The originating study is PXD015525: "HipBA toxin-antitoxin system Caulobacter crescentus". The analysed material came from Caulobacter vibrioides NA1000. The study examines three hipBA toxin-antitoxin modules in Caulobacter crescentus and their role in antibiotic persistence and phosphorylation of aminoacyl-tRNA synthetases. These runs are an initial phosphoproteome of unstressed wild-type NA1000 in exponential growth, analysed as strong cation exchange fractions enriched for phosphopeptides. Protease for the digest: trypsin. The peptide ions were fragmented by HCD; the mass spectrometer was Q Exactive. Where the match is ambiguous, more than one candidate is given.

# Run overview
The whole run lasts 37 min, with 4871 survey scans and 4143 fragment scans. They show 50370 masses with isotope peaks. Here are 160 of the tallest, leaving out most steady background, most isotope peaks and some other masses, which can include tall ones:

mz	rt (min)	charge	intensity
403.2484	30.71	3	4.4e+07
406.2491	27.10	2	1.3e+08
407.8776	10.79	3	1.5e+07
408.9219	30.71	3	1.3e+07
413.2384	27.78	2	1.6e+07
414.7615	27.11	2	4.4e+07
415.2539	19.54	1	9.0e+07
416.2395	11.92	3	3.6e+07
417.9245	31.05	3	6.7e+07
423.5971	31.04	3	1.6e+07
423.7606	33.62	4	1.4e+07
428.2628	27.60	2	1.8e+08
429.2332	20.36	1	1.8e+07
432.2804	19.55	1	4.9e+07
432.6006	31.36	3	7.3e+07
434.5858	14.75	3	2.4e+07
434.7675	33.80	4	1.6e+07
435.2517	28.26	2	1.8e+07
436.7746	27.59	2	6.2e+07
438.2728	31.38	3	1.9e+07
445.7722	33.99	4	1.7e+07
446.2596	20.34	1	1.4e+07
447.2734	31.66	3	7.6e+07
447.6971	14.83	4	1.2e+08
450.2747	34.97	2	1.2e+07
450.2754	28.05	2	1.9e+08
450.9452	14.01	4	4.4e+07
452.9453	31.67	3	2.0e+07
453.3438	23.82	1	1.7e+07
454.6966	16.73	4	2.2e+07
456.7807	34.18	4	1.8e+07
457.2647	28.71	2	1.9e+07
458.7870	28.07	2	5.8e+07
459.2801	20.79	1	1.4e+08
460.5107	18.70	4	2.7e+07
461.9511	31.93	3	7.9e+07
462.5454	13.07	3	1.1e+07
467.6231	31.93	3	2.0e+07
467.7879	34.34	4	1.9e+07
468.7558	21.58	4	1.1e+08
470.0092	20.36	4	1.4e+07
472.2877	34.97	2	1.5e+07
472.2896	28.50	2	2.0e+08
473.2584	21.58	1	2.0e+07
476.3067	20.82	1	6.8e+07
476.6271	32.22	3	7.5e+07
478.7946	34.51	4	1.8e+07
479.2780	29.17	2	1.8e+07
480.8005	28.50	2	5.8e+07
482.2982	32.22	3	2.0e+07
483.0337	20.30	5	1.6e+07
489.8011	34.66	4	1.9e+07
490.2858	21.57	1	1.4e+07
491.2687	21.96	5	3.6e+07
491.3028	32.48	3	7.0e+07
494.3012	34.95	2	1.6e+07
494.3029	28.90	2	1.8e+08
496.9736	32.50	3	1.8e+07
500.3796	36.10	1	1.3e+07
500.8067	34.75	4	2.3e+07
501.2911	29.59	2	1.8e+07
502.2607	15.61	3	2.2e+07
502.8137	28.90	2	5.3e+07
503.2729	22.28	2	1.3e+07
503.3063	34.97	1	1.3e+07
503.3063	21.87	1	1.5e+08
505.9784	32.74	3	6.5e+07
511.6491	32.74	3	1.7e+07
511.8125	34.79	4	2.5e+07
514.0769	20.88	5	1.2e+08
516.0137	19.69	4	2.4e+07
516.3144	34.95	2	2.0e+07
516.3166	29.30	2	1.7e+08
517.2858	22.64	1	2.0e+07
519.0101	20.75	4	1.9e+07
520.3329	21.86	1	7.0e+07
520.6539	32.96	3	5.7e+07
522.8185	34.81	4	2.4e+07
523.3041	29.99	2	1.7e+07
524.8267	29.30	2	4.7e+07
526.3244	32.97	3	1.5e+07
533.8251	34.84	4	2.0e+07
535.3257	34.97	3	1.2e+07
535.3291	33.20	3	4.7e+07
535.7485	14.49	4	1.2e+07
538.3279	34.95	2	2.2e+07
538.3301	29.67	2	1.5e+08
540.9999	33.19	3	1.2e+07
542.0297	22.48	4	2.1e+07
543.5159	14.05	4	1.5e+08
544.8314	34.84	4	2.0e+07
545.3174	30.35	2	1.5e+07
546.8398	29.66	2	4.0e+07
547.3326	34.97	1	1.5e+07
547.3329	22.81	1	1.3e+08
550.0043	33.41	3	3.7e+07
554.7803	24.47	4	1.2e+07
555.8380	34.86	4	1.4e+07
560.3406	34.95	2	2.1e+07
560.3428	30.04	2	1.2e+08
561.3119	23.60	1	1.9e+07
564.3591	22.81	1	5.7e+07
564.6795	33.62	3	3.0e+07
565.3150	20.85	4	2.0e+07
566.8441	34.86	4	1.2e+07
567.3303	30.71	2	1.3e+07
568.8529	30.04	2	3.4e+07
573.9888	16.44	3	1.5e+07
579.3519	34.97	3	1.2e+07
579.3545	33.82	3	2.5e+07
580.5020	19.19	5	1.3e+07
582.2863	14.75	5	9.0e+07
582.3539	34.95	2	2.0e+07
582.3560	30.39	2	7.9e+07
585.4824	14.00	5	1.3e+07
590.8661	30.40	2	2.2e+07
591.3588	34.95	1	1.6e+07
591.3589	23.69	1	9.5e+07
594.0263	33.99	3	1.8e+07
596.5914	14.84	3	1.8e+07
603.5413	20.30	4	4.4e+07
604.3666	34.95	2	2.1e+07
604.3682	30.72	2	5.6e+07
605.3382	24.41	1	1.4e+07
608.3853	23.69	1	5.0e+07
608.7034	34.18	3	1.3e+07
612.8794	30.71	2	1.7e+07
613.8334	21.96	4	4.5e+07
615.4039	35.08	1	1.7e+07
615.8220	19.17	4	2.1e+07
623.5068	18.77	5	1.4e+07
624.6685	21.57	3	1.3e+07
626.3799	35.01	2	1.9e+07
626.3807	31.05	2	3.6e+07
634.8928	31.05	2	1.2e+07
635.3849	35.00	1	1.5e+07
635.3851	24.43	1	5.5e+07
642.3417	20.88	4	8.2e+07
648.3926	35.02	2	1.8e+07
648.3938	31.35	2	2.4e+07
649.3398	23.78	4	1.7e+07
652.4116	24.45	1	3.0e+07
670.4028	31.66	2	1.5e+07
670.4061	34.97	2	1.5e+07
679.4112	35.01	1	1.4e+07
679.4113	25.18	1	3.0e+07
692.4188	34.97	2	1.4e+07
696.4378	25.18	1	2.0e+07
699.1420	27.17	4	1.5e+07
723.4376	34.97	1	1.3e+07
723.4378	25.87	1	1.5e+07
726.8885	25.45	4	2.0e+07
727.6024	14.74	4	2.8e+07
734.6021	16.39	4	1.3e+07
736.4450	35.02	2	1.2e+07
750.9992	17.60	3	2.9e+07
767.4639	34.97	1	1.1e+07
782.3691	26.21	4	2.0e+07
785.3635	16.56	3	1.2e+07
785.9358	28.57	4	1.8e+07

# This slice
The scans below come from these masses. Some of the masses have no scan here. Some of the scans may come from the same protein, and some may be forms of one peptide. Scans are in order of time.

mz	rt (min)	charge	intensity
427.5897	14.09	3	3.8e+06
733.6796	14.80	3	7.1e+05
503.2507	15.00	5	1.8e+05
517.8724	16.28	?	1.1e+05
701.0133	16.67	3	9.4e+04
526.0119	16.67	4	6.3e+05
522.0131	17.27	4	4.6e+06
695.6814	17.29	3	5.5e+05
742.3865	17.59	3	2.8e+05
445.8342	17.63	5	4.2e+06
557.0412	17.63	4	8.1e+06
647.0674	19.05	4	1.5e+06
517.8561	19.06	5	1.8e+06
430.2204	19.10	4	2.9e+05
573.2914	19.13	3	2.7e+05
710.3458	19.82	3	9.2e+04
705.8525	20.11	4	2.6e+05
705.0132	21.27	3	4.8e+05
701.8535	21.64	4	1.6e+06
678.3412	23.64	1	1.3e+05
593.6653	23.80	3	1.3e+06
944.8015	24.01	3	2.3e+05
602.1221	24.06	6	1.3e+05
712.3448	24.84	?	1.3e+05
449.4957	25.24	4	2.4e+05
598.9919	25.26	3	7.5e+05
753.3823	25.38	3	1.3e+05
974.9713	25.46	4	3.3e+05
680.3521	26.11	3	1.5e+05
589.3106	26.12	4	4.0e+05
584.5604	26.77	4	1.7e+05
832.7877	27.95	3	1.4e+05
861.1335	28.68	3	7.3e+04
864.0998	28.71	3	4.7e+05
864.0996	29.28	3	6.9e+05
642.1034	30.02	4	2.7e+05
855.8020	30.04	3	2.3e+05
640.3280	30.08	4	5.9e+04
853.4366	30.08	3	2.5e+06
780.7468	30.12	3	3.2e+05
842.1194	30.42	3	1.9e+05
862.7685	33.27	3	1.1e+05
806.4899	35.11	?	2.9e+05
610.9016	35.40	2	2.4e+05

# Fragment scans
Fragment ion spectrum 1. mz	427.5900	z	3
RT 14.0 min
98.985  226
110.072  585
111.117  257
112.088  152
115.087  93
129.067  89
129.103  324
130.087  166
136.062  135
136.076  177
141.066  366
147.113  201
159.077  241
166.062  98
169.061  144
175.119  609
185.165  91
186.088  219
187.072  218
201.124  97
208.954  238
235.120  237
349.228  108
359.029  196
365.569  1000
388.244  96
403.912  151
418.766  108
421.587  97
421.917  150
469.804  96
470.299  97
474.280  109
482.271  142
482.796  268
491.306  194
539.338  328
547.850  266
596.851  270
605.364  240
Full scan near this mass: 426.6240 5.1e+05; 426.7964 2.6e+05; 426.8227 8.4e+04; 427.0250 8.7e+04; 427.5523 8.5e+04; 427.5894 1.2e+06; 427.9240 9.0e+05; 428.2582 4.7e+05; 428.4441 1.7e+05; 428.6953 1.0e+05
Best hit: ADLQRPLVGRR
Conf.: 0.99
Close rivals: none close
Protein: Hypoxanthine-guanine phosphoribosyltransferase (CCNA_02297, A0A0H3CA25)
Peak annotations:
R-NH3 immonium: 112.088
a2: 159.077
b2-H2O: 169.061
y1: 175.119
b2: 187.072
y6^2: 349.228
y9^3: 365.569
y3: 388.244
y10^3: 403.912
y7-NH3^2: 418.766
p-H2O^3: 421.587
p-NH3^3: 421.917
y8-NH3^2: 482.796
y8^2: 491.306
y9-NH3^2: 539.338
y9^2: 547.850
y10-NH3^2: 596.851
y10^2: 605.364

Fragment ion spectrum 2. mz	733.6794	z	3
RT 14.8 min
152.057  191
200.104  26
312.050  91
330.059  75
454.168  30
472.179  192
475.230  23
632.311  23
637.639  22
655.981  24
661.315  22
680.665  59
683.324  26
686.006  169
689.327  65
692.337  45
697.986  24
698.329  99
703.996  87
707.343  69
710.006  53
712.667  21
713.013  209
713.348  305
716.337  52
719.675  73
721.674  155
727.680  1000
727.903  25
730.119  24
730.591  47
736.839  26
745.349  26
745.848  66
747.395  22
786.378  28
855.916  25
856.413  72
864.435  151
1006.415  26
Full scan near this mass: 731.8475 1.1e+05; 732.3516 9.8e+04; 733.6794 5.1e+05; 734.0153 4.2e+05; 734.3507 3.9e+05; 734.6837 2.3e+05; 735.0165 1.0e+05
Best hit: [Formyl]-DRGDRPERPREDFGAQAQA
Conf.: 0.40
Close rivals: something else (confidence 0.60)
Protein: Small ribosomal subunit protein bS6 (rpsF, B8GVN6), if the peptide is right
Peak annotations:
y2-H2O: 200.104
b4-H2O: 454.168
b4: 472.179
b10^2: 632.311
y18^3: 686.006
y7: 692.337
p-H2O^3: 727.680
b12-H2O^2: 745.349
b12-NH3^2: 745.848
y14^2: 786.378
y15-NH3^2: 855.916
b14^2: 856.413
y15^2: 864.435

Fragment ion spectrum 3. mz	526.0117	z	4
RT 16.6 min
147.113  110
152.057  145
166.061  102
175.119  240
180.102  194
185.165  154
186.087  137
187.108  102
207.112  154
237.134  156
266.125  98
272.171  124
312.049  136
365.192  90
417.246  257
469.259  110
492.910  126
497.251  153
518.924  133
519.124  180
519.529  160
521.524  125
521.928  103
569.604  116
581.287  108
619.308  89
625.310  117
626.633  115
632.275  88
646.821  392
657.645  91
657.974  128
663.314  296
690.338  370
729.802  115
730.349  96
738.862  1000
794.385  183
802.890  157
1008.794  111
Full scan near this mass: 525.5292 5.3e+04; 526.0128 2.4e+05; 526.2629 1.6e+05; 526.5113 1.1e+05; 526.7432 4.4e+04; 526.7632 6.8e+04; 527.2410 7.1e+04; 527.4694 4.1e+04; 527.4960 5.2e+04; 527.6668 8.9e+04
Best hit: IM[Oxidation]VHQPSGGFRGQASDIER
Conf.: 0.99
Close rivals: none close
Protein: ATP-dependent Clp protease proteolytic subunit (clpP, B8GX16)
Peak annotations:
y1: 175.119
int. GQ: 186.087
int. VH: 237.134
int. HQ: 266.125
int. VHQ: 365.192
y3: 417.246
a4: 469.259
y14^3: 492.910
b4: 497.251
y16^3: 581.287
y5: 619.308
b5: 625.310
y12^2: 646.821
y18^3: 663.314
y6: 690.338
y14-NH3^2: 730.349
y14^2: 738.862
y15-NH3^2: 794.385
y15^2: 802.890

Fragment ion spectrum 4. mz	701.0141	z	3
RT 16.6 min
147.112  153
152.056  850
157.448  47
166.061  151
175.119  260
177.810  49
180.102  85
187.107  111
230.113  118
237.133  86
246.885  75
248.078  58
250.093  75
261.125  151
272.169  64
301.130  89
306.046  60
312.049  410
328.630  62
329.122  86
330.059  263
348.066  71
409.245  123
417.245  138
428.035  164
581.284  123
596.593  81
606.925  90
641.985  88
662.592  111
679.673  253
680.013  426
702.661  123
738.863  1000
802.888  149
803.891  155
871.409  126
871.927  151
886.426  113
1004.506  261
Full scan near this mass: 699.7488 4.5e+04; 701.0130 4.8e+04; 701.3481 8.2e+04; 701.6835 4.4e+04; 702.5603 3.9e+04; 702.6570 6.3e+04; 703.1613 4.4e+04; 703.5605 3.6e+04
The same neutral mass as scan 3, at another charge and at about the same time. Shared peaks include that scan's y1, y3, y14^2 and y15^2.
Best hit: IM[Oxidation]VHQPSGGFRGQASDIER
Conf.: 0.90
Close rivals: none close
Protein: ATP-dependent Clp protease proteolytic subunit (clpP, B8GX16)
Peak annotations:
y1: 175.119
b2: 261.125
y3: 417.245
y10-NH3^2: 581.284
p-CH4SO^3: 679.673
p-CH4SO^3 iso1: 680.013
y14^2: 738.863
y15^2: 802.888
y16^2: 871.409

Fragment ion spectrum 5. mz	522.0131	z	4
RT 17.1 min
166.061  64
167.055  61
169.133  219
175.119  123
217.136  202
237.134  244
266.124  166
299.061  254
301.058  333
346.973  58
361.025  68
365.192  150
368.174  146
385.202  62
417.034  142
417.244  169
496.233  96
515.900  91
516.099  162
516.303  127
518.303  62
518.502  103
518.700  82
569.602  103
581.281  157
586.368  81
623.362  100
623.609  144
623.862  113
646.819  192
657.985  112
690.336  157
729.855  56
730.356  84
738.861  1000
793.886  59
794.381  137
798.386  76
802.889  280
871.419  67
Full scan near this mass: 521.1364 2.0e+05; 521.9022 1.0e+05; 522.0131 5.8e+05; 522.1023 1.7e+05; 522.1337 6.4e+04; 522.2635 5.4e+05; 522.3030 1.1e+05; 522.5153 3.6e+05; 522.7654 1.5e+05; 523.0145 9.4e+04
Relative to scan 3, the neutral mass is about 15.99 Da lighter. Shared peaks include scan 3's y1, y3, y6, y12^2, y14^2, y15^2 and y16^3. Shifted by that mass, divided by the ion's charge: scan 3's y18^3 to 657.985.
Best hit: IMVHQPSGGFRGQASDIER
Conf.: 0.90
Close rivals: none close
Protein: ATP-dependent Clp protease proteolytic subunit (clpP, B8GX16)
Peak annotations:
y1: 175.119
a2: 217.136
int. VH: 237.134
int. HQ: 266.124
int. VHQ: 365.192
int. MVH: 368.174
y3: 417.244
int. MVHQ: 496.233
y16^3: 581.281
y12^2: 646.819
y18^3: 657.985
y6: 690.336
y14-H2O^2: 729.855
y14-H2O^2 iso1: 730.356
y14^2: 738.861
y15-H2O^2: 793.886
y15-NH3^2: 794.381
y15^2: 802.889
y16^2: 871.419

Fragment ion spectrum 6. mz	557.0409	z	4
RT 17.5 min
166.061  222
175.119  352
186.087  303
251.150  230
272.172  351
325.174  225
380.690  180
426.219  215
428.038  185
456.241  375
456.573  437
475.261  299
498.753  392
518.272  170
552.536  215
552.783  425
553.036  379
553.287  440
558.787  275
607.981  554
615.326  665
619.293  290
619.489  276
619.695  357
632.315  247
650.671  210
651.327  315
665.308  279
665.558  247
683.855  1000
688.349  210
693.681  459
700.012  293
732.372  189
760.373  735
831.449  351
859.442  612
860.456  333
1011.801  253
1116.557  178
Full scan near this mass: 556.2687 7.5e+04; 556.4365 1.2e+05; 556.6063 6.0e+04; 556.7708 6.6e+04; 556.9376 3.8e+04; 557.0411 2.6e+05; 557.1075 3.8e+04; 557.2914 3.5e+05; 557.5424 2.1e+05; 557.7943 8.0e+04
Best hit: VFRDNQVHLEQLRADQEK
Conf.: 0.99
Close rivals: none close
Protein: Chemoreceptor McpA (mcpA, Q00986)
Peak annotations:
int. HL: 251.150
b6^2: 380.690
b11^3: 456.241
b11^3 iso1: 456.573
b8^2: 498.753
b4: 518.272
p-H2O^4: 552.536
p-NH3^4: 552.783
p-NH3^4 iso1: 553.036
p-NH3^4 iso2: 553.287
y9^2: 558.787
b15^3: 607.981
y10^2: 615.326
b5: 632.315
b16^3: 650.671
b11^2: 683.855
b17^3: 693.681
b6: 760.373
a7: 831.449
b7: 859.442
y9: 1116.557

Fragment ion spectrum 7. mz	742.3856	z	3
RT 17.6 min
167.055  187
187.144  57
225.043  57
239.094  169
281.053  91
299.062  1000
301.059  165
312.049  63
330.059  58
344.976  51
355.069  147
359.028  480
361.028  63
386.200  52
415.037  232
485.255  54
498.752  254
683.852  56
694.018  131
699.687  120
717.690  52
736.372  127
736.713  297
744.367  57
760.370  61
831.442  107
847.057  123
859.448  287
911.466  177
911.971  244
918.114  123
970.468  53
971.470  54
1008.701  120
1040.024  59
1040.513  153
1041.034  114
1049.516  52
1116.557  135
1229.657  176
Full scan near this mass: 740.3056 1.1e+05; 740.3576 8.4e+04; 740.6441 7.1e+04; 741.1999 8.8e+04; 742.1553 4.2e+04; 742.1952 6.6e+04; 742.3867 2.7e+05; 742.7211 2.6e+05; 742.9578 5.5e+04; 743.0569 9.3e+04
Same neutral mass as scan 6, in a different charge state and at about the same time. The peaks in common include that scan's b6, b7, b8^2, b11^2 and y9.
Best hit: VFRDNQVHLEQLRADQEK
Conf.: 0.90
Close rivals: none close
Protein: Chemoreceptor McpA (mcpA, Q00986)
Peak annotations:
y3-H2O: 386.200
y8-H2O^2: 485.255
b8^2: 498.752
b11^2: 683.852
p-H2O^3: 736.372
p-NH3^3: 736.713
b6: 760.370
b7: 859.448
b15^2: 911.466
y15^2: 911.971
b17^2: 1040.024
y9: 1116.557
y10: 1229.657

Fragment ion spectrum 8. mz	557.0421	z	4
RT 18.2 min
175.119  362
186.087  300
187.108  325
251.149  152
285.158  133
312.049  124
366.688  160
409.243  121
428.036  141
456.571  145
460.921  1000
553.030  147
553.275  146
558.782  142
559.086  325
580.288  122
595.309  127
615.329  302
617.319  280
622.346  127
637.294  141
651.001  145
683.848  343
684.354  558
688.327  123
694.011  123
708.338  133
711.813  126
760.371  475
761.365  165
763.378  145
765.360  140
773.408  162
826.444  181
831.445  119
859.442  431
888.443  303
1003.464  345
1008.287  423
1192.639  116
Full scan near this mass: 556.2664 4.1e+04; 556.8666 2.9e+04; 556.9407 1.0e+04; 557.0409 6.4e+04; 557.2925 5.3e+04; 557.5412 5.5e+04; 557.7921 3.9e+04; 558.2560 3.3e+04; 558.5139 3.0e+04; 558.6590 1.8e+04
The same neutral mass as scan 7, in a different charge state. Recurring here: that scan's b6, b7 and b11^2.
Best hit: VFRDNQVHLEQLRADQEK
Conf.: 0.90
Close rivals: none close
Protein: Chemoreceptor McpA (mcpA, Q00986)
Peak annotations:
y9^2: 558.782
y10^2: 615.329
b11^2: 683.848
b11^2 iso1: 684.354
b6: 760.371
a7: 831.445
b7: 859.442

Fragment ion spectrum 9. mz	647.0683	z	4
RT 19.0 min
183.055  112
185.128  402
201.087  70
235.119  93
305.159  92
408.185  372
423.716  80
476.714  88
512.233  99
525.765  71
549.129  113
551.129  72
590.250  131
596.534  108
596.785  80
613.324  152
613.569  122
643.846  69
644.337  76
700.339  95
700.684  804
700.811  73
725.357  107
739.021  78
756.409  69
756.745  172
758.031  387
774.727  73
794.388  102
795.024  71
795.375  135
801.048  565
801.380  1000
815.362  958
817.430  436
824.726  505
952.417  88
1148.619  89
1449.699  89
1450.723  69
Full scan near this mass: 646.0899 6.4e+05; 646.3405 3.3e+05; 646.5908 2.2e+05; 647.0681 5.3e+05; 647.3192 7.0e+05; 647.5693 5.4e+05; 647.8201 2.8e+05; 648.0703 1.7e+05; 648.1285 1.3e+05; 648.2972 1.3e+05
Best hit: LAEGDPLRPHVTFEAHPQAGRDGD
Conf.: 0.90
Close rivals: none close
Protein: Ribosomal-protein-alanine acetyltransferase (CCNA_00213, A0A0H3C318)
Peak annotations:
b2: 185.128
int. AE: 201.087
int. PH: 235.119
y8^2: 408.185
y9^2: 476.714
y10^2: 512.233
y6: 590.250
b12^2: 643.846
y19^3: 700.684
y13^2: 700.811
y20^3: 739.021
y21^3: 758.031
y22^3: 801.048
y22^3 iso1: 801.380
y8: 815.362
y23^3: 824.726
y9: 952.417

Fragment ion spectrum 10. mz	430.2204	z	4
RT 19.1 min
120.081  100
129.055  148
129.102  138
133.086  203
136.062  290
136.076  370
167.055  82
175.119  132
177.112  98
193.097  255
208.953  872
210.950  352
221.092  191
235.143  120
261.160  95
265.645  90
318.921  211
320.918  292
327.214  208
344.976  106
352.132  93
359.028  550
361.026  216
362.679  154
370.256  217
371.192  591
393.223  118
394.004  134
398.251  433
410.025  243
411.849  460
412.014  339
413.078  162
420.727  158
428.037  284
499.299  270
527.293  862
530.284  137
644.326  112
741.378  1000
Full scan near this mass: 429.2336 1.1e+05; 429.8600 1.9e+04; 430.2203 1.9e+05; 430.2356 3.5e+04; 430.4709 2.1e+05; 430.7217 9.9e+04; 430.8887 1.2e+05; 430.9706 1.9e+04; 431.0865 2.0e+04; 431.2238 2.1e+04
Best hit: RVAAEMGYVPNHFAR
Conf.: 0.99
Close rivals: none close
Protein: PurR-family transcriptional regulator (CCNA_00609, A0A0H3C549)
Peak annotations:
b2-NH3^2: 120.081
Y immonium: 136.076
y1: 175.119
int. GY-CO: 193.097
int. GY: 221.092
y4^2: 265.645
b3: 327.214
int. MGY: 352.132
y6-NH3^2: 362.679
a4: 370.256
y6^2: 371.192
y3: 393.223
b4: 398.251
y7^2: 420.727
a5: 499.299
b5: 527.293
y4: 530.284
y5: 644.326
y6: 741.378

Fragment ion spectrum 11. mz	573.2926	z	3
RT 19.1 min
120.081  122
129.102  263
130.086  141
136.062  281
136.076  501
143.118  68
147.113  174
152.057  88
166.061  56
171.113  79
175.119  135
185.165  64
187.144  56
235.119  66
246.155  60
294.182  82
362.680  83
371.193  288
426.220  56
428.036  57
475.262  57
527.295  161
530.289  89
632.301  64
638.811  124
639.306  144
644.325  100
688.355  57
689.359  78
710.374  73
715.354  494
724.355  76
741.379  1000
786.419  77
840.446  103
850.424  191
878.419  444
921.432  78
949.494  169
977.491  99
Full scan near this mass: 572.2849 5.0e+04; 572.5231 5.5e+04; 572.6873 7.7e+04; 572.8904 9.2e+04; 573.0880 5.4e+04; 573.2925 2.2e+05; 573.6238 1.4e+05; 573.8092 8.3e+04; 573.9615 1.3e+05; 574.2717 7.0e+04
The same neutral mass as scan 10, at another charge and at about the same time. Recurring here: that scan's b5, y1, y4, y5, y6 and y6^2.
Best hit: RVAAEMGYVPNHFAR
Conf.: 0.99
Close rivals: none close
Protein: PurR-family transcriptional regulator (CCNA_00609, A0A0H3C549)
Peak annotations:
b2-NH3^2: 120.081
Y immonium: 136.076
int. VA-CO: 143.118
int. VA: 171.113
y1: 175.119
y2: 246.155
y6-NH3^2: 362.680
y6^2: 371.193
b5: 527.295
y4: 530.289
y5: 644.325
b7: 715.354
y6-NH3: 724.355
y6: 741.379
y7: 840.446
a8: 850.424
b8: 878.419
a9: 949.494
b9: 977.491

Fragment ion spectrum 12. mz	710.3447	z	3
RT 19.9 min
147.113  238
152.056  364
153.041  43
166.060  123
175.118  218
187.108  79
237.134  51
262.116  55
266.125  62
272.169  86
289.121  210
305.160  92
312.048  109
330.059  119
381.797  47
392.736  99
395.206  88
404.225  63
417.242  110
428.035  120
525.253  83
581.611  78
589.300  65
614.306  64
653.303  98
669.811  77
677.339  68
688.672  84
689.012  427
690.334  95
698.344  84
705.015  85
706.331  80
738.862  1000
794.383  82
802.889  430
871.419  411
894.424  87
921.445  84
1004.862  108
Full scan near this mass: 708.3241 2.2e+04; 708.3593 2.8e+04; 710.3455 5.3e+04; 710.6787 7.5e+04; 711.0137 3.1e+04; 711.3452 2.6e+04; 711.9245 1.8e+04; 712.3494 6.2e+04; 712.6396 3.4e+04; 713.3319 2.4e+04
Best hit: [Formyl]-IM[Oxidation]VHQPSGGFRGQASDIER
Conf.: 0.35
Close rivals: something else (confidence 0.65)
Protein: ATP-dependent Clp protease proteolytic subunit (clpP, B8GX16), if the peptide is right
Peak annotations:
y1: 175.118
int. VH: 237.134
int. GGF: 262.116
int. HQ: 266.125
b2: 289.121
y3: 417.242
b4: 525.253
y17^3: 614.306
b5: 653.303
p-CH4SO^3: 689.012
y6: 690.334
y14^2: 738.862
y15-NH3^2: 794.383
y15^2: 802.889
y16^2: 871.419
b8: 894.424

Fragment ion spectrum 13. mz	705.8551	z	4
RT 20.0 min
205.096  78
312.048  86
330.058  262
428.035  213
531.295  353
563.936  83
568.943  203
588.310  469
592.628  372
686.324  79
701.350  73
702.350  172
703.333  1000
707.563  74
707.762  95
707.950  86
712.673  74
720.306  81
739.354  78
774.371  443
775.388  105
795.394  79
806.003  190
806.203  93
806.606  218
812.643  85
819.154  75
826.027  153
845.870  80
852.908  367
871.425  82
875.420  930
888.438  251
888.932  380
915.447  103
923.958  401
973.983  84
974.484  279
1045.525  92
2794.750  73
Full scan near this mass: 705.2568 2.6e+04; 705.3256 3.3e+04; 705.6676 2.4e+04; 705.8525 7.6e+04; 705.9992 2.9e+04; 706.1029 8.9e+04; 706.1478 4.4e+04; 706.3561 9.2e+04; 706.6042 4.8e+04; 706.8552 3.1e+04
Best hit: GFAVRPFKPQNM[Oxidation]SNNAAVTADGGEIGR
Conf.: 0.90
Close rivals: none close
Protein: Cobyric acid synthase (cobQ, A0A0H3C8A6)
Peak annotations:
b2: 205.096
b5: 531.295
b15^3: 568.943
y6: 588.310
b16^3: 592.628
p-H2O^4: 701.350
y7: 703.333
y8: 774.371
b15^2: 852.908
y9: 875.420
b16^2: 888.438
b16^2 iso1: 888.932
b17-NH3^2: 915.447
b17^2: 923.958
y10: 974.484
y11: 1045.525

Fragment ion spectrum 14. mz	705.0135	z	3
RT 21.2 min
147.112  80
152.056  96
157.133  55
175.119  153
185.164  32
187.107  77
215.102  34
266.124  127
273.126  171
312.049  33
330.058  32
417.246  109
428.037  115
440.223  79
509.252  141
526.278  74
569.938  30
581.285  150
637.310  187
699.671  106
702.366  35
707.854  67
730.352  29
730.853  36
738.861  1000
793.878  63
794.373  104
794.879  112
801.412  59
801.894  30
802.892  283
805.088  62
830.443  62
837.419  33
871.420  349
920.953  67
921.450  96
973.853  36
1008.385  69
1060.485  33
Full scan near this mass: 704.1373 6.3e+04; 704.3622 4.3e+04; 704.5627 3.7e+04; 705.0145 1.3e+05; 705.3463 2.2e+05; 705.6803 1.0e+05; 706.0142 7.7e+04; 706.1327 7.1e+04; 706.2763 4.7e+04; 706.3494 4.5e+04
Best hit: [Formyl]-IMVHQPSGGFRGQASDIER
Conf.: 0.40
Close rivals: something else (confidence 0.60)
Protein: ATP-dependent Clp protease proteolytic subunit (clpP, B8GX16), if the peptide is right
Peak annotations:
y1: 175.119
int. HQ: 266.124
b2: 273.126
y3: 417.246
b4: 509.252
y10-NH3^2: 581.285
b5: 637.310
y14-NH3^2: 730.352
y14-NH3^2 iso1: 730.853
y14^2: 738.861
y15-H2O^2: 793.878
y15-NH3^2: 794.373
y15-NH3^2 iso1: 794.879
y15^2: 802.892
y16^2: 871.420
y17^2: 920.953
y17^2 iso1: 921.450

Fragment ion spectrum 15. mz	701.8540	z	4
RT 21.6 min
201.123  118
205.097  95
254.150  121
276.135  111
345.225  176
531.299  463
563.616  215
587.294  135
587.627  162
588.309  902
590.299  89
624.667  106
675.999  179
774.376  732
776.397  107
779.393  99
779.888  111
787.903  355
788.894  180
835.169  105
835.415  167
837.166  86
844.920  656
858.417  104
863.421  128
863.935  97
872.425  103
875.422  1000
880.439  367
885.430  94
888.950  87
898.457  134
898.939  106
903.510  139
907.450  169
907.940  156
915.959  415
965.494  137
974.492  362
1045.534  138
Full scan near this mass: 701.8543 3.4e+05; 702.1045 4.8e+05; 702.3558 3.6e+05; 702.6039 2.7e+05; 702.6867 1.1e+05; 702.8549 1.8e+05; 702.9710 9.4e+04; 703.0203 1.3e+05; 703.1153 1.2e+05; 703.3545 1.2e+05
Relative to scan 13, the neutral mass is about 16.00 Da lighter. Recurring here: that scan's b2, b5, y6, y8, y9, y10 and y11. Moved by the same mass, divided by the ion's charge: scan 13's b15^2 to 844.920, b15^3 to 563.616, b16^2 to 880.439, b16^3 to 587.294, b17^2 to 915.959.
Best hit: GFAVRPFKPQNMSNNAAVTADGGEIGR
Conf.: 0.99
Close rivals: none close
Protein: Cobyric acid synthase (cobQ, A0A0H3C8A6)
Peak annotations:
int. VT: 201.123
b2: 205.097
b3: 276.135
y3: 345.225
b5: 531.299
b15^3: 563.616
b16^3: 587.294
b16^3 iso1: 587.627
y6: 588.309
y8: 774.376
b14-NH3^2: 779.393
b14-NH3^2 iso1: 779.888
b14^2: 787.903
b15^2: 844.920
b25^3: 858.417
y9: 875.422
b16^2: 880.439
b8: 903.510
b17-NH3^2: 907.450
b17^2: 915.959
b18^2: 965.494
y10: 974.492
y11: 1045.534

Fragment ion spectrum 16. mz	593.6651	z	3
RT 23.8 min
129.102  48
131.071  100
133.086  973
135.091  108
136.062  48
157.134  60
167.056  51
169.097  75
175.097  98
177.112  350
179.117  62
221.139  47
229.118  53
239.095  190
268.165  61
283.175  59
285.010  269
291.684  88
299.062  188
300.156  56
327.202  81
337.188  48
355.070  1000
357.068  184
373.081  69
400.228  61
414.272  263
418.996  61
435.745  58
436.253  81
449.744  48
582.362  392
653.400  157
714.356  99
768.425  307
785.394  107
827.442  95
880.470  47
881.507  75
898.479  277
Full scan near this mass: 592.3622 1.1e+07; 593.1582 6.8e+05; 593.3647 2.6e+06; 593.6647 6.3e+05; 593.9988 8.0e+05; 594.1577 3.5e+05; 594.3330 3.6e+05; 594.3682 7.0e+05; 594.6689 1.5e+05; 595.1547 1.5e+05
Best hit: unknown

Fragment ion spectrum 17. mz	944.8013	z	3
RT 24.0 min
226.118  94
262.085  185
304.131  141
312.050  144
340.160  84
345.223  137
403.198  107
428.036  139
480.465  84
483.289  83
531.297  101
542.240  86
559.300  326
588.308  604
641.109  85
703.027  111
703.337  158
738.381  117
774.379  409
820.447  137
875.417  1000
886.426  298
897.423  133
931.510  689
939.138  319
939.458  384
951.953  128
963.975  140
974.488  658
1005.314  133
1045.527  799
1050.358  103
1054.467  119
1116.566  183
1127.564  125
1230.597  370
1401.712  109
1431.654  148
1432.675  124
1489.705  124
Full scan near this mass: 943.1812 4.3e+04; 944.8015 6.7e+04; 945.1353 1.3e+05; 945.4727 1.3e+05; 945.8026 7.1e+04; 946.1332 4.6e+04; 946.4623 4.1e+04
Relative to scan 15, this peptide measures about 28.00 Da heavier. Shared peaks include that scan's y3, y6, y8, y9, y10 and y11. Moved by the same mass: that scan's b3 to 304.131, b5 to 559.300, b8 to 931.510.
Best hit: [Formyl]-GFAVRPFKPQNMSNNAAVTADGGEIGR
Conf.: 0.90
Close rivals: none close
Protein: Cobyric acid synthase (cobQ, A0A0H3C8A6)
Peak annotations:
int. PQ: 226.118
b3: 304.131
int. PQN: 340.160
y3: 345.223
b4: 403.198
y5: 531.297
b5: 559.300
y6: 588.308
y7: 703.337
y8: 774.379
y9: 875.417
b8: 931.510
p-NH3^3: 939.138
y10: 974.488
y11: 1045.527
y12: 1116.566
y13: 1230.597
b12: 1401.712
y15: 1431.654

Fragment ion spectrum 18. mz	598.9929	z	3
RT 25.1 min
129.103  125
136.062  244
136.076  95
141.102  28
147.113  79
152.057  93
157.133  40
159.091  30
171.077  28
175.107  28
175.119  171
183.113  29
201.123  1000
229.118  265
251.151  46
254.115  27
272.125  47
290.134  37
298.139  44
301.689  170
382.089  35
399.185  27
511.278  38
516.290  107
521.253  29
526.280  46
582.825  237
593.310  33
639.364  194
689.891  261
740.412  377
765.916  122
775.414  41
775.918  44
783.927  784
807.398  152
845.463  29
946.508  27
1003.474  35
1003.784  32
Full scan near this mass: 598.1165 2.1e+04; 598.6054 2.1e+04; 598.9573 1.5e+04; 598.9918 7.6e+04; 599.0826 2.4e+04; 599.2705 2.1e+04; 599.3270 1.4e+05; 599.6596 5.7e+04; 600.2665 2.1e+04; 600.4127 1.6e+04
Best hit: DLSTTILNAGRHPPFR
Conf.: 0.99
Close rivals: none close
Protein: Uncharacterized protein (CCNA_01025, A0A0H3C5A8)
Peak annotations:
y1: 175.119
a2: 201.123
b2: 229.118
int. STT-H2O: 272.125
int. STT: 290.134
b3-H2O: 298.139
b4-H2O: 399.185
y4: 516.290
y9^2: 526.280
y10^2: 582.825
p-NH3^3: 593.310
y11^2: 639.364
y12^2: 689.891
y13^2: 740.412
y14-NH3^2: 775.414
y14-NH3^2 iso1: 775.918
y14^2: 783.927

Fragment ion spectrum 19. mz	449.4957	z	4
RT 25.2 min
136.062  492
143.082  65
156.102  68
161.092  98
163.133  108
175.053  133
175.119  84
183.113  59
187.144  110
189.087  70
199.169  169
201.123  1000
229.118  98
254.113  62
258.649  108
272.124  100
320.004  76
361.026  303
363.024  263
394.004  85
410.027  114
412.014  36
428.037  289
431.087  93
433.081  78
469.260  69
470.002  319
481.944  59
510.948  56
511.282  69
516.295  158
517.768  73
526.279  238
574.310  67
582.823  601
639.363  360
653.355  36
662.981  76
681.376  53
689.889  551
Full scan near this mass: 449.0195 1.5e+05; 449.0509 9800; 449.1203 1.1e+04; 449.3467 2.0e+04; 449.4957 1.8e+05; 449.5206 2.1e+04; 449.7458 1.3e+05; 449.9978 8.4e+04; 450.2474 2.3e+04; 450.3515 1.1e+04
The same neutral mass as scan 18, at another charge and at about the same time. Recurring here: scan 18's b2, y1, y4, y9^2, y10^2, y11^2 and y12^2.
Best hit: DLSTTILNAGRHPPFR
Conf.: 0.99
Close rivals: none close
Protein: Uncharacterized protein (CCNA_01025, A0A0H3C5A8)
Peak annotations:
int. ST-CO: 161.092
y1: 175.119
int. ST: 189.087
a2: 201.123
b2: 229.118
y4^2: 258.649
y8^2: 469.260
y4: 516.295
y9-NH3^2: 517.768
y9^2: 526.279
y10-NH3^2: 574.310
y10^2: 582.823
y11^2: 639.363
y5: 653.355
y12-NH3^2: 681.376
y12^2: 689.889

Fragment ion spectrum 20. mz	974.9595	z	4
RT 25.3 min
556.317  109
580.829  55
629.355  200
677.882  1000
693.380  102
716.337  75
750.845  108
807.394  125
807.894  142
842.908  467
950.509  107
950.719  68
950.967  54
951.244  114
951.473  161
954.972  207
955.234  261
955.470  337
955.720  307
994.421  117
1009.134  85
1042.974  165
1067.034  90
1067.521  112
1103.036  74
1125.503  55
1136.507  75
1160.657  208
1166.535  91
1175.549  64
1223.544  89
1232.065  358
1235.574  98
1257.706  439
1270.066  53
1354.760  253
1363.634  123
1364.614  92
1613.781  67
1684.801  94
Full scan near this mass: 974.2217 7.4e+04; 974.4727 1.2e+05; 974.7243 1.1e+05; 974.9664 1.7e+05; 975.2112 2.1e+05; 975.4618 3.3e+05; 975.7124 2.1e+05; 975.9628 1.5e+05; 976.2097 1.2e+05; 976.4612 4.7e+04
Best hit: AMERLDYDAAVQHLAPACEY[Phospho]TNPPPIGTVHGPAGVR
Conf.: 0.70
Close rivals: AMERLDYDAAVQHLAPACEYT[Phospho]NPPPIGTVHGPAGVR (confidence 0.20)
The site of the modification is ambiguous.
Protein: Limonene-1,2-epoxide hydrolase (CCNA_03056, A0A0H3CC86)
Peak annotations, taking the likeliest candidate:
y6: 556.317
y12^2: 580.829
y13^2: 629.355
y14^2: 677.882
y7: 693.380
b6: 716.337
b13^2: 750.845
b14^2: 807.394
b14^2 iso1: 807.894
b15^2: 842.908
y10: 950.509
b8: 994.421
b19^2: 1042.974
b10: 1136.507
y12: 1160.657
b11: 1235.574
y13: 1257.706
y14: 1354.760
b12: 1363.634
b14: 1613.781
b15: 1684.801

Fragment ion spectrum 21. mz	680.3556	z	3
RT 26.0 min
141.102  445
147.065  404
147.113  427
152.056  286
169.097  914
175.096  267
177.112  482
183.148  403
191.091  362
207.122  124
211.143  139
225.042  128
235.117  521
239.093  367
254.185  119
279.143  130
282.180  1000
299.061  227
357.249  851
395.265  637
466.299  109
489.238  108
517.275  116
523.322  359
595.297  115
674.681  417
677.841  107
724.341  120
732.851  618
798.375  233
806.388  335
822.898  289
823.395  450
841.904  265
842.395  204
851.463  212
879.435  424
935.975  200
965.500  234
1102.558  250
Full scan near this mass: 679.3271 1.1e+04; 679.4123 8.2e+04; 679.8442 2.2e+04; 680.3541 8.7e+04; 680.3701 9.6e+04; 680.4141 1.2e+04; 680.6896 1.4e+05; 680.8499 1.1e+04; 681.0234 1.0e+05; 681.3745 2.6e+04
Best hit: unidentified

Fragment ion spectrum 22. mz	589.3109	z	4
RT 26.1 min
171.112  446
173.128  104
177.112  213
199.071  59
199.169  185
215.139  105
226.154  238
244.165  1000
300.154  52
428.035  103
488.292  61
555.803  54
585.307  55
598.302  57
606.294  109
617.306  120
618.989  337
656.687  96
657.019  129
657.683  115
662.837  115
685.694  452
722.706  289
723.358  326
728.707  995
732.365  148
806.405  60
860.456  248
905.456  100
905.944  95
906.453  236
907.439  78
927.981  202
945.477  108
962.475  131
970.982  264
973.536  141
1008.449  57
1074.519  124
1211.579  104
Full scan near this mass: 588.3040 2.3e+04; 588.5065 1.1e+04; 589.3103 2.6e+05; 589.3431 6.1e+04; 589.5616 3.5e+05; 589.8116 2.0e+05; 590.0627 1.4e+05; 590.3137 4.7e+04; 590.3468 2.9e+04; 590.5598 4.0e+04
Best hit: GIESITLDRGAMHLKDELMPK
Conf.: 0.99
Close rivals: none close
Protein: Argininosuccinate synthase (argG, B8GXL9)
Peak annotations:
b2: 171.112
int. IT: 215.139
y2-H2O: 226.154
y2: 244.165
b3: 300.154
y4: 488.292
y9^2: 555.803
y15^3: 585.307
y16^3: 618.989
y17^3: 656.687
y17^3 iso1: 657.019
y18^3: 685.694
y19^3: 728.707
y6: 732.365
y7: 860.456
y16^2: 927.981
y8: 973.536

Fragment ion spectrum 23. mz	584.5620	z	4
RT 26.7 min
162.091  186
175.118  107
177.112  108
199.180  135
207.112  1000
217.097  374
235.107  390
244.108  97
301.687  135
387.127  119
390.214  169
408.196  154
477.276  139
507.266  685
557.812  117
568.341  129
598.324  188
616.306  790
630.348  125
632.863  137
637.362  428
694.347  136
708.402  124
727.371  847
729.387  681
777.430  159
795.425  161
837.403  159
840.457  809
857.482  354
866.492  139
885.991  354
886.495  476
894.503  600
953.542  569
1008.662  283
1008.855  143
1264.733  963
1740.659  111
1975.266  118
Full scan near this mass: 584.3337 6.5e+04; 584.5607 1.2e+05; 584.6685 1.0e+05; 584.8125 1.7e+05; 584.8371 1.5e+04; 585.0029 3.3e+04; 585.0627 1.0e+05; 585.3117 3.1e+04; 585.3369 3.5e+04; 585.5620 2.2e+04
Best hit: FSSGWGAAAHVPTILIENHSLK
Conf.: 0.90
Close rivals: none close
Protein: Peptidase, M14 family (CCNA_00313, A0A0H3C5L8)
Peak annotations:
a2: 207.112
b2-H2O: 217.097
b2: 235.107
int. GW: 244.108
y8^2: 477.276
y5: 598.324
y11^2: 632.863
y6: 727.371
y14-H2O^2: 777.430
y7: 840.457
y16^2: 857.482
y17^2: 885.991
y17^2 iso1: 886.495
y8: 953.542
y11: 1264.733

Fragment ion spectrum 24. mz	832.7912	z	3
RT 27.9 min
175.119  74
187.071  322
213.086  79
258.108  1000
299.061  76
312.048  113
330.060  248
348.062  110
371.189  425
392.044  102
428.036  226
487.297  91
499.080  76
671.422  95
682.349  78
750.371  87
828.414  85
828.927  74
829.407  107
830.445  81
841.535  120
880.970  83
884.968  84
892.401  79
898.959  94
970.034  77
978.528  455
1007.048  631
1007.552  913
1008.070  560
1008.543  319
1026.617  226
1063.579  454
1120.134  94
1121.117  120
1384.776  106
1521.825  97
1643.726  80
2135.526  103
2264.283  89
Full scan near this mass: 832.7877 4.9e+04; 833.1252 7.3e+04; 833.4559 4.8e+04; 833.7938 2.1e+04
Best hit: DAALLGPVTHHMNLGQGLAIQALR
Conf.: 0.99
Close rivals: none close
Protein: Beta-glucosidase (CCNA_02220, A0A0H3C9V1)
Peak annotations:
y1: 175.119
b2: 187.071
b3: 258.108
b4: 371.189
y4: 487.297
y6: 671.422
b16^2: 828.414
y8: 841.535
y18-NH3^2: 970.034
y18^2: 978.528
y19^2: 1007.048
y19^2 iso1: 1007.552
y10: 1026.617
y20^2: 1063.579
y21^2: 1120.134
y13: 1384.776
y14: 1521.825

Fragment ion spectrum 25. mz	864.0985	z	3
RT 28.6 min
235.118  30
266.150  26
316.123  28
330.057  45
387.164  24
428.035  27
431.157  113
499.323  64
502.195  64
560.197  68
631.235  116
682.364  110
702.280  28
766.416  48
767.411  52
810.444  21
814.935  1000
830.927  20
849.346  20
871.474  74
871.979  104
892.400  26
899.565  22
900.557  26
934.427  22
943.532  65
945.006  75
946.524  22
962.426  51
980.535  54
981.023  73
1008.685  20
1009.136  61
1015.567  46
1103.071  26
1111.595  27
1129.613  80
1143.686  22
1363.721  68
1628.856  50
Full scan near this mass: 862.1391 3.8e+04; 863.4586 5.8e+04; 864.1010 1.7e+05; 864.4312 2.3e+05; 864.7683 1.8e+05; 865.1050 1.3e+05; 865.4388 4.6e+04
Best hit: APW[Dioxidation]DEAFLPPAPHWQGASQALIR
Conf.: 0.40
Close rivals: something else (confidence 0.60)
Protein: Peptidase, M14 family (CCNA_00313, A0A0H3C5L8), if the peptide is right
Peak annotations:
int. PH: 235.118
int. PPA: 266.150
b3: 387.164
int. PW[Dioxidation]D: 431.157
b4: 502.195
int. PW[Dioxidation]DE: 560.197
b5: 631.235
y12^2: 682.364
b6: 702.280
y14^2: 766.416
y15^2: 814.935
b7: 849.346
y16^2: 871.474
y16^2 iso1: 871.979
a8: 934.427
y9: 943.532
y17^2: 945.006
b8: 962.426
y18^2: 980.535
y10-H2O: 1111.595
y10: 1129.613
y12: 1363.721
y15: 1628.856

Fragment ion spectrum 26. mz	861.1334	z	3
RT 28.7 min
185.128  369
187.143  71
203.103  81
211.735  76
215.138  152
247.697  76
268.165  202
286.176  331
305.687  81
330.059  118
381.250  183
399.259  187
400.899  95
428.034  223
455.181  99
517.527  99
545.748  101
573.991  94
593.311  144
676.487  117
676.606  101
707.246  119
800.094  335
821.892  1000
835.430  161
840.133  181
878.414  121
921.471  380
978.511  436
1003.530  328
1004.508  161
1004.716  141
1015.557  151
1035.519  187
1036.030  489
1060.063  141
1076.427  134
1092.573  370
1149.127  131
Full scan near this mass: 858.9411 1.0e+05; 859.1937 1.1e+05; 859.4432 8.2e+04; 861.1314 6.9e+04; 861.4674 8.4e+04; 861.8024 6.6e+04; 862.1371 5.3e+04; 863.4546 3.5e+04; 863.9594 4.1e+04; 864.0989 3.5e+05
Best hit: AITLIDLATHTSGLPRLPTNMAM[Oxidation]K
Conf.: 0.45
Close rivals: AITLIDLATHTSGLPRLPTNM[Oxidation]AMK (confidence 0.45)
The site of the modification is ambiguous.
Protein: Beta-lactamase family protein (CCNA_03603, A0A0H3CDJ1)
Peak annotations, taking the likeliest candidate:
b2: 185.128
b3-H2O: 268.165
b3: 286.176
b4-H2O: 381.250
b4: 399.259
y15^2: 835.430
y19-CH4SO^2: 1003.530
y19^2: 1035.519

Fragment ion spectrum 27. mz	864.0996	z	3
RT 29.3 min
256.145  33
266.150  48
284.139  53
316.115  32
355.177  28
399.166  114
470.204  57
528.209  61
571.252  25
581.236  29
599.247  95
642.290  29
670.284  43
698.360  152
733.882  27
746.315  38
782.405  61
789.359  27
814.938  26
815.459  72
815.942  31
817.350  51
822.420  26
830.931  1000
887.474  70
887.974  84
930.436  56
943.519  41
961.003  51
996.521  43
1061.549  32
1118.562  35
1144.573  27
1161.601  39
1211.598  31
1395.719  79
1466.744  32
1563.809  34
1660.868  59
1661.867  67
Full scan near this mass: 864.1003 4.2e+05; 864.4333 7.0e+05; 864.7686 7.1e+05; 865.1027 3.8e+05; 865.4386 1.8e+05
Best hit: APWDEAFLPPAPHW[Dioxidation]QGASQALIR
Conf.: 0.90
Close rivals: none close
Protein: Peptidase, M14 family (CCNA_00313, A0A0H3C5L8)
Peak annotations:
int. PW-CO: 256.145
int. PPA: 266.150
int. PW: 284.139
int. DEA: 316.115
b3: 355.177
int. PWD: 399.166
b4: 470.204
int. PWDE: 528.209
a5: 571.252
b5-H2O: 581.236
b5: 599.247
a6: 642.290
b6: 670.284
y12^2: 698.360
y13^2: 733.882
int. PWDEAF: 746.315
y14^2: 782.405
a7: 789.359
b7: 817.350
y15-NH3^2: 822.420
y15^2: 830.931
y16^2: 887.474
y16^2 iso1: 887.974
b8: 930.436
y9: 943.519
y17^2: 961.003
y18^2: 996.521
y20^2: 1118.562
y10-NH3: 1144.573
y10: 1161.601
y21^2: 1211.598
y12: 1395.719
y13: 1466.744
y14: 1563.809
y15: 1660.868
y15 iso1: 1661.867

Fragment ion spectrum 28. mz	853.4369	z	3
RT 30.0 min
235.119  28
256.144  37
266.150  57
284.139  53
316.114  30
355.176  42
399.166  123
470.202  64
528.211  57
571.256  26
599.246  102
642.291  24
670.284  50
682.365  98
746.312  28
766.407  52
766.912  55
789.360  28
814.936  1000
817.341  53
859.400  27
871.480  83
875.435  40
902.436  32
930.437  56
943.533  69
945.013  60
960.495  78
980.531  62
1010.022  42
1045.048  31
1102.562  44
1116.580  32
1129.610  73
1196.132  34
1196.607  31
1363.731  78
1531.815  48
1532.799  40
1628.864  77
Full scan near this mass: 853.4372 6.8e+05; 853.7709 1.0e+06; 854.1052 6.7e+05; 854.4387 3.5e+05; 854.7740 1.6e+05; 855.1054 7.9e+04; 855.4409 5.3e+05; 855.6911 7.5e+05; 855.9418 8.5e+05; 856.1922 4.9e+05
Compared with scan 27, this peptide measures about 31.99 Da lighter. The peaks in common include that scan's b3, b4, b5, b6, b8 and y9. Moved by the same mass, divided by the ion's charge: that scan's y10 to 1129.610, y12 to 1363.731, y12^2 to 682.365, y14 to 1531.815, y14^2 to 766.407.
Best hit: APWDEAFLPPAPHWQGASQALIR
Conf.: 0.90
Close rivals: none close
Protein: Peptidase, M14 family (CCNA_00313, A0A0H3C5L8)
Peak annotations:
int. PH: 235.119
int. PW-CO: 256.144
int. PPA: 266.150
int. PW: 284.139
int. DEA: 316.114
b3: 355.176
int. PWD: 399.166
b4: 470.202
int. PWDE: 528.211
b5: 599.246
a6: 642.291
b6: 670.284
y12^2: 682.365
int. PWDEAF: 746.312
y14^2: 766.407
y14^2 iso1: 766.912
y15^2: 814.936
y16^2: 871.480
a8: 902.436
b8: 930.437
y9: 943.533
y17^2: 945.013
y18^2: 980.531
y19^2: 1045.048
y20^2: 1102.562
y10: 1129.610
y12: 1363.731
y14: 1531.815
y15: 1628.864

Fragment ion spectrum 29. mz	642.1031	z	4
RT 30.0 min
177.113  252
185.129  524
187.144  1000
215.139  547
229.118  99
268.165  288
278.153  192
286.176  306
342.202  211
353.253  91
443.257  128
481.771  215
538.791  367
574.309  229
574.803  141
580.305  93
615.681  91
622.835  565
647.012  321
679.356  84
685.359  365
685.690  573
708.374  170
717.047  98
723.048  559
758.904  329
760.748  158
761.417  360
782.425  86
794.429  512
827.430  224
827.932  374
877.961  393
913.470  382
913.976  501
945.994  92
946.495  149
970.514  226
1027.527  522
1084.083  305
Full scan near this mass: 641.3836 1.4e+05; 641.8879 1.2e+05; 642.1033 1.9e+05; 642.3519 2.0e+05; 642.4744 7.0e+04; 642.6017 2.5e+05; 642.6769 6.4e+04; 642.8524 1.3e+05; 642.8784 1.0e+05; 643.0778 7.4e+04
Best hit: AITLIDLATHTSGLPRLPTNMAMK
Conf.: 0.90
Close rivals: none close
Protein: Beta-lactamase family protein (CCNA_03603, A0A0H3CDJ1)
Peak annotations:
b2: 185.129
int. IT-CO: 187.144
int. IT: 215.139
int. ID: 229.118
b3-H2O: 268.165
y2: 278.153
b3: 286.176
int. LID: 342.202
y18^3: 647.012
y19^3: 685.359
y19^3 iso1: 685.690
y13^2: 708.374
y20^3: 723.048
y14^2: 758.904
y21^3: 760.748
y22^3: 794.429
y15^2: 827.430
y15^2 iso1: 827.932
y16^2: 877.961
y17^2: 913.470
y17^2 iso1: 913.976
y19^2: 1027.527
y20^2: 1084.083

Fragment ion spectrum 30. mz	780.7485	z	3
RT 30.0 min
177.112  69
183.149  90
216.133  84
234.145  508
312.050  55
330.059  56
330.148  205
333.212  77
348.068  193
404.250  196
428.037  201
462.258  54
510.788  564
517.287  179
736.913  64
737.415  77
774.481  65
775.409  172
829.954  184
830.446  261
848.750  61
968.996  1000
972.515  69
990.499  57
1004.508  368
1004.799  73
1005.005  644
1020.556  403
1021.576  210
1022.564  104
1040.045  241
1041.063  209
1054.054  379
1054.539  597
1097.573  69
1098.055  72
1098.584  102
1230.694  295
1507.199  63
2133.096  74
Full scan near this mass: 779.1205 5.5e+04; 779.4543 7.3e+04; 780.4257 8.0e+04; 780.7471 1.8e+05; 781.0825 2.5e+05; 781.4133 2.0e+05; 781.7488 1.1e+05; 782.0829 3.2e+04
Best hit: [Gln->pyro-Glu]-QVVAWRPGRPALSAWYDAVSK
Conf.: 0.90
Close rivals: none close
Protein: Glutathione S-transferase (CCNA_00146, A0A0H3C3W1)
Peak annotations:
y2-H2O: 216.133
y2: 234.145
y3: 333.212
y4: 404.250
b9^2: 517.287
b14^2: 736.913
b14^2 iso1: 737.415
b15^2: 829.954
b17^2: 968.996
b18^2: 1004.508
b18^2 iso1: 1005.005
b19^2: 1054.054
b20^2: 1097.573

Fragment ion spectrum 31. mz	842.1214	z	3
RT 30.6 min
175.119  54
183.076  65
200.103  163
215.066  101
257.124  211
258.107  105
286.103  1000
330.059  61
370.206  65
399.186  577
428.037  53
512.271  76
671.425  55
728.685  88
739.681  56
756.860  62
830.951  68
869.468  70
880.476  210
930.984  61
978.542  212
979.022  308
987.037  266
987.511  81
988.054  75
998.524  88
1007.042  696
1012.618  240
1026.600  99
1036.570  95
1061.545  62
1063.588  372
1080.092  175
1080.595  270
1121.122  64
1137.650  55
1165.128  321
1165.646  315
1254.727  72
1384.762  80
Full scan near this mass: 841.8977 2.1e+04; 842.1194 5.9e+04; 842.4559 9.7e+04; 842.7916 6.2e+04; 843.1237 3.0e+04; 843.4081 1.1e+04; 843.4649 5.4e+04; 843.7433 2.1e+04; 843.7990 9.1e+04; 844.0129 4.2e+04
Best hit: [Formyl]-DAALLGPVTHHMNLGQGLAIQALR
Conf.: 0.40
Close rivals: something else (confidence 0.60)
Protein: Beta-glucosidase (CCNA_02220, A0A0H3C9V1), if the peptide is right
Peak annotations:
y1: 175.119
int. QA: 200.103
b2: 215.066
a3: 258.107
b3: 286.103
int. QGLA: 370.206
b4: 399.186
b5: 512.271
y6: 671.425
y16^2: 880.476
y18^2: 978.542
y19-NH3^2: 998.524
y19^2: 1007.042
y10: 1026.600
y20^2: 1063.588
y13: 1384.762

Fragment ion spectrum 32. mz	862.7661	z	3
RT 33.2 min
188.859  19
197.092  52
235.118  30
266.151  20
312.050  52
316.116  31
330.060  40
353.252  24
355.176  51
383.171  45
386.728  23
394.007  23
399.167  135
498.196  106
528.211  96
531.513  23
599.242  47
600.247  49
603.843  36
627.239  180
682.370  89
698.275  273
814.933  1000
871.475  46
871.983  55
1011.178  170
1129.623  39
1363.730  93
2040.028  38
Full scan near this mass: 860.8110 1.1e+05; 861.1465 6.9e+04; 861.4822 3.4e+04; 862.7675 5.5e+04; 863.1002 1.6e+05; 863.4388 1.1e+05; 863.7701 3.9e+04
Best hit: [Formyl]-APWDEAFLPPAPHWQGASQALIR
Conf.: 0.40
Close rivals: something else (confidence 0.60)
Protein: Peptidase, M14 family (CCNA_00313, A0A0H3C5L8), if the peptide is right
Peak annotations:
b2: 197.092
int. PH: 235.118
int. PPA: 266.151
a3: 355.176
b3: 383.171
int. PWD: 399.167
b4: 498.196
int. PWDE: 528.211
a5: 599.242
b5: 627.239
y12^2: 682.370
b6: 698.275
y15^2: 814.933
y16^2: 871.475
y16^2 iso1: 871.983
y12: 1363.730

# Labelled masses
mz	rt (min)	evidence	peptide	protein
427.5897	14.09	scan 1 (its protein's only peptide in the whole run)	ADLQRPLVGRR	Hypoxanthine-guanine phosphoribosyltransferase (A0A0H3CA25) (rests on one peptide)
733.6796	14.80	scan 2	[Formyl]-DRGDRPERPREDFGAQAQA (only a guess)	rpsF, if the peptide is right
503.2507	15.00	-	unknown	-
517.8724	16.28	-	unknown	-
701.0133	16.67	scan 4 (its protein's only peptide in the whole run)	IM[Oxidation]VHQPSGGFRGQASDIER	clpP (rests on one peptide)
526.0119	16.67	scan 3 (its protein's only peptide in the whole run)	IM[Oxidation]VHQPSGGFRGQASDIER	clpP (rests on one peptide)
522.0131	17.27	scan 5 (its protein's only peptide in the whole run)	IMVHQPSGGFRGQASDIER	clpP (rests on one peptide)
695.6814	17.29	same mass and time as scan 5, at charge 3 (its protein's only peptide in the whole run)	IMVHQPSGGFRGQASDIER	clpP (rests on one peptide)
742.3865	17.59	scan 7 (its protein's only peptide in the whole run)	VFRDNQVHLEQLRADQEK	mcpA (rests on one peptide)
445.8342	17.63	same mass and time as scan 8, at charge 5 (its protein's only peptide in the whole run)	VFRDNQVHLEQLRADQEK	mcpA (rests on one peptide)
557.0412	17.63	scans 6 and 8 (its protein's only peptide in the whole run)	VFRDNQVHLEQLRADQEK	mcpA (rests on one peptide)
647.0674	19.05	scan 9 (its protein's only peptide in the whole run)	LAEGDPLRPHVTFEAHPQAGRDGD	Ribosomal-protein-alanine acetyltransferase (A0A0H3C318) (rests on one peptide)
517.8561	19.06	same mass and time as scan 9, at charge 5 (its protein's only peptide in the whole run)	LAEGDPLRPHVTFEAHPQAGRDGD	Ribosomal-protein-alanine acetyltransferase (A0A0H3C318) (rests on one peptide)
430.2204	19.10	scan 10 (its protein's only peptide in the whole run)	RVAAEMGYVPNHFAR	PurR-family transcriptional regulator (A0A0H3C549) (rests on one peptide)
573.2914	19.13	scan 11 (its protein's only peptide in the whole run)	RVAAEMGYVPNHFAR	PurR-family transcriptional regulator (A0A0H3C549) (rests on one peptide)
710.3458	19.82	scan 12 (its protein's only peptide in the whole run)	[Formyl]-IM[Oxidation]VHQPSGGFRGQASDIER (only a guess)	clpP, if the peptide is right (rests on one peptide)
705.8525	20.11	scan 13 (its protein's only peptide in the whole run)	GFAVRPFKPQNM[Oxidation]SNNAAVTADGGEIGR	cobQ (rests on one peptide)
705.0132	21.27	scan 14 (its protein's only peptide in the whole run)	[Formyl]-IMVHQPSGGFRGQASDIER (only a guess)	clpP, if the peptide is right (rests on one peptide)
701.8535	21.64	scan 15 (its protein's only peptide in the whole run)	GFAVRPFKPQNMSNNAAVTADGGEIGR	cobQ (rests on one peptide)
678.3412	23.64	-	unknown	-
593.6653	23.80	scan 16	unknown	-
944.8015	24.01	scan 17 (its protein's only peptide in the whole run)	[Formyl]-GFAVRPFKPQNMSNNAAVTADGGEIGR	cobQ (rests on one peptide)
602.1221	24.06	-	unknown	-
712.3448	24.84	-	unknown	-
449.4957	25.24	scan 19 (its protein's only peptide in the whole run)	DLSTTILNAGRHPPFR	Uncharacterized protein (A0A0H3C5A8) (rests on one peptide)
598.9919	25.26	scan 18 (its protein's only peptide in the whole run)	DLSTTILNAGRHPPFR	Uncharacterized protein (A0A0H3C5A8) (rests on one peptide)
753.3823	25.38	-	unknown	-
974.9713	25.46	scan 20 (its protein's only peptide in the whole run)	AMERLDYDAAVQHLAPACEY[Phospho]TNPPPIGTVHGPAGVR (site uncertain)	Limonene-1,2-epoxide hydrolase (A0A0H3CC86) (rests on one peptide)
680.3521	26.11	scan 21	unknown	-
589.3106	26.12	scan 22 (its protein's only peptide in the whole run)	GIESITLDRGAMHLKDELMPK	argG (rests on one peptide)
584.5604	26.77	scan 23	FSSGWGAAAHVPTILIENHSLK	Peptidase, M14 family (A0A0H3C5L8)
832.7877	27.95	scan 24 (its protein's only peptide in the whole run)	DAALLGPVTHHMNLGQGLAIQALR	Beta-glucosidase (A0A0H3C9V1) (rests on one peptide)
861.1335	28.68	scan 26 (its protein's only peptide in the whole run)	AITLIDLATHTSGLPRLPTNMAM[Oxidation]K (site uncertain)	Beta-lactamase family protein (A0A0H3CDJ1) (rests on one peptide)
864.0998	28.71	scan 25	APW[Dioxidation]DEAFLPPAPHWQGASQALIR (only a guess)	Peptidase, M14 family (A0A0H3C5L8), if the peptide is right
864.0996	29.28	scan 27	APWDEAFLPPAPHW[Dioxidation]QGASQALIR	Peptidase, M14 family (A0A0H3C5L8)
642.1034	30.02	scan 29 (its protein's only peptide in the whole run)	AITLIDLATHTSGLPRLPTNMAMK	Beta-lactamase family protein (A0A0H3CDJ1) (rests on one peptide)
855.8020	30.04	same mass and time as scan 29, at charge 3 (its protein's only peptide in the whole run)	AITLIDLATHTSGLPRLPTNMAMK	Beta-lactamase family protein (A0A0H3CDJ1) (rests on one peptide)
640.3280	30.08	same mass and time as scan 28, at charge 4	APWDEAFLPPAPHWQGASQALIR	Peptidase, M14 family (A0A0H3C5L8)
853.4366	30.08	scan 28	APWDEAFLPPAPHWQGASQALIR	Peptidase, M14 family (A0A0H3C5L8)
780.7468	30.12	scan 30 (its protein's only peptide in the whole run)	[Gln->pyro-Glu]-QVVAWRPGRPALSAWYDAVSK	Glutathione S-transferase (A0A0H3C3W1) (rests on one peptide)
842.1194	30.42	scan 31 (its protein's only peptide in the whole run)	[Formyl]-DAALLGPVTHHMNLGQGLAIQALR (only a guess)	Beta-glucosidase (A0A0H3C9V1), if the peptide is right (rests on one peptide)
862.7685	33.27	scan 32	[Formyl]-APWDEAFLPPAPHWQGASQALIR (only a guess)	Peptidase, M14 family (A0A0H3C5L8), if the peptide is right
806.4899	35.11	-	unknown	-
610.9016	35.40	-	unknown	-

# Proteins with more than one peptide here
- Scans 23, 27 and 28: 2 peptides of Peptidase, M14 family (CCNA_00313, A0A0H3C5L8). These scans cover residues 27-49 and 305-326 of its 609 residues. Scans 25 and 32 may belong here too.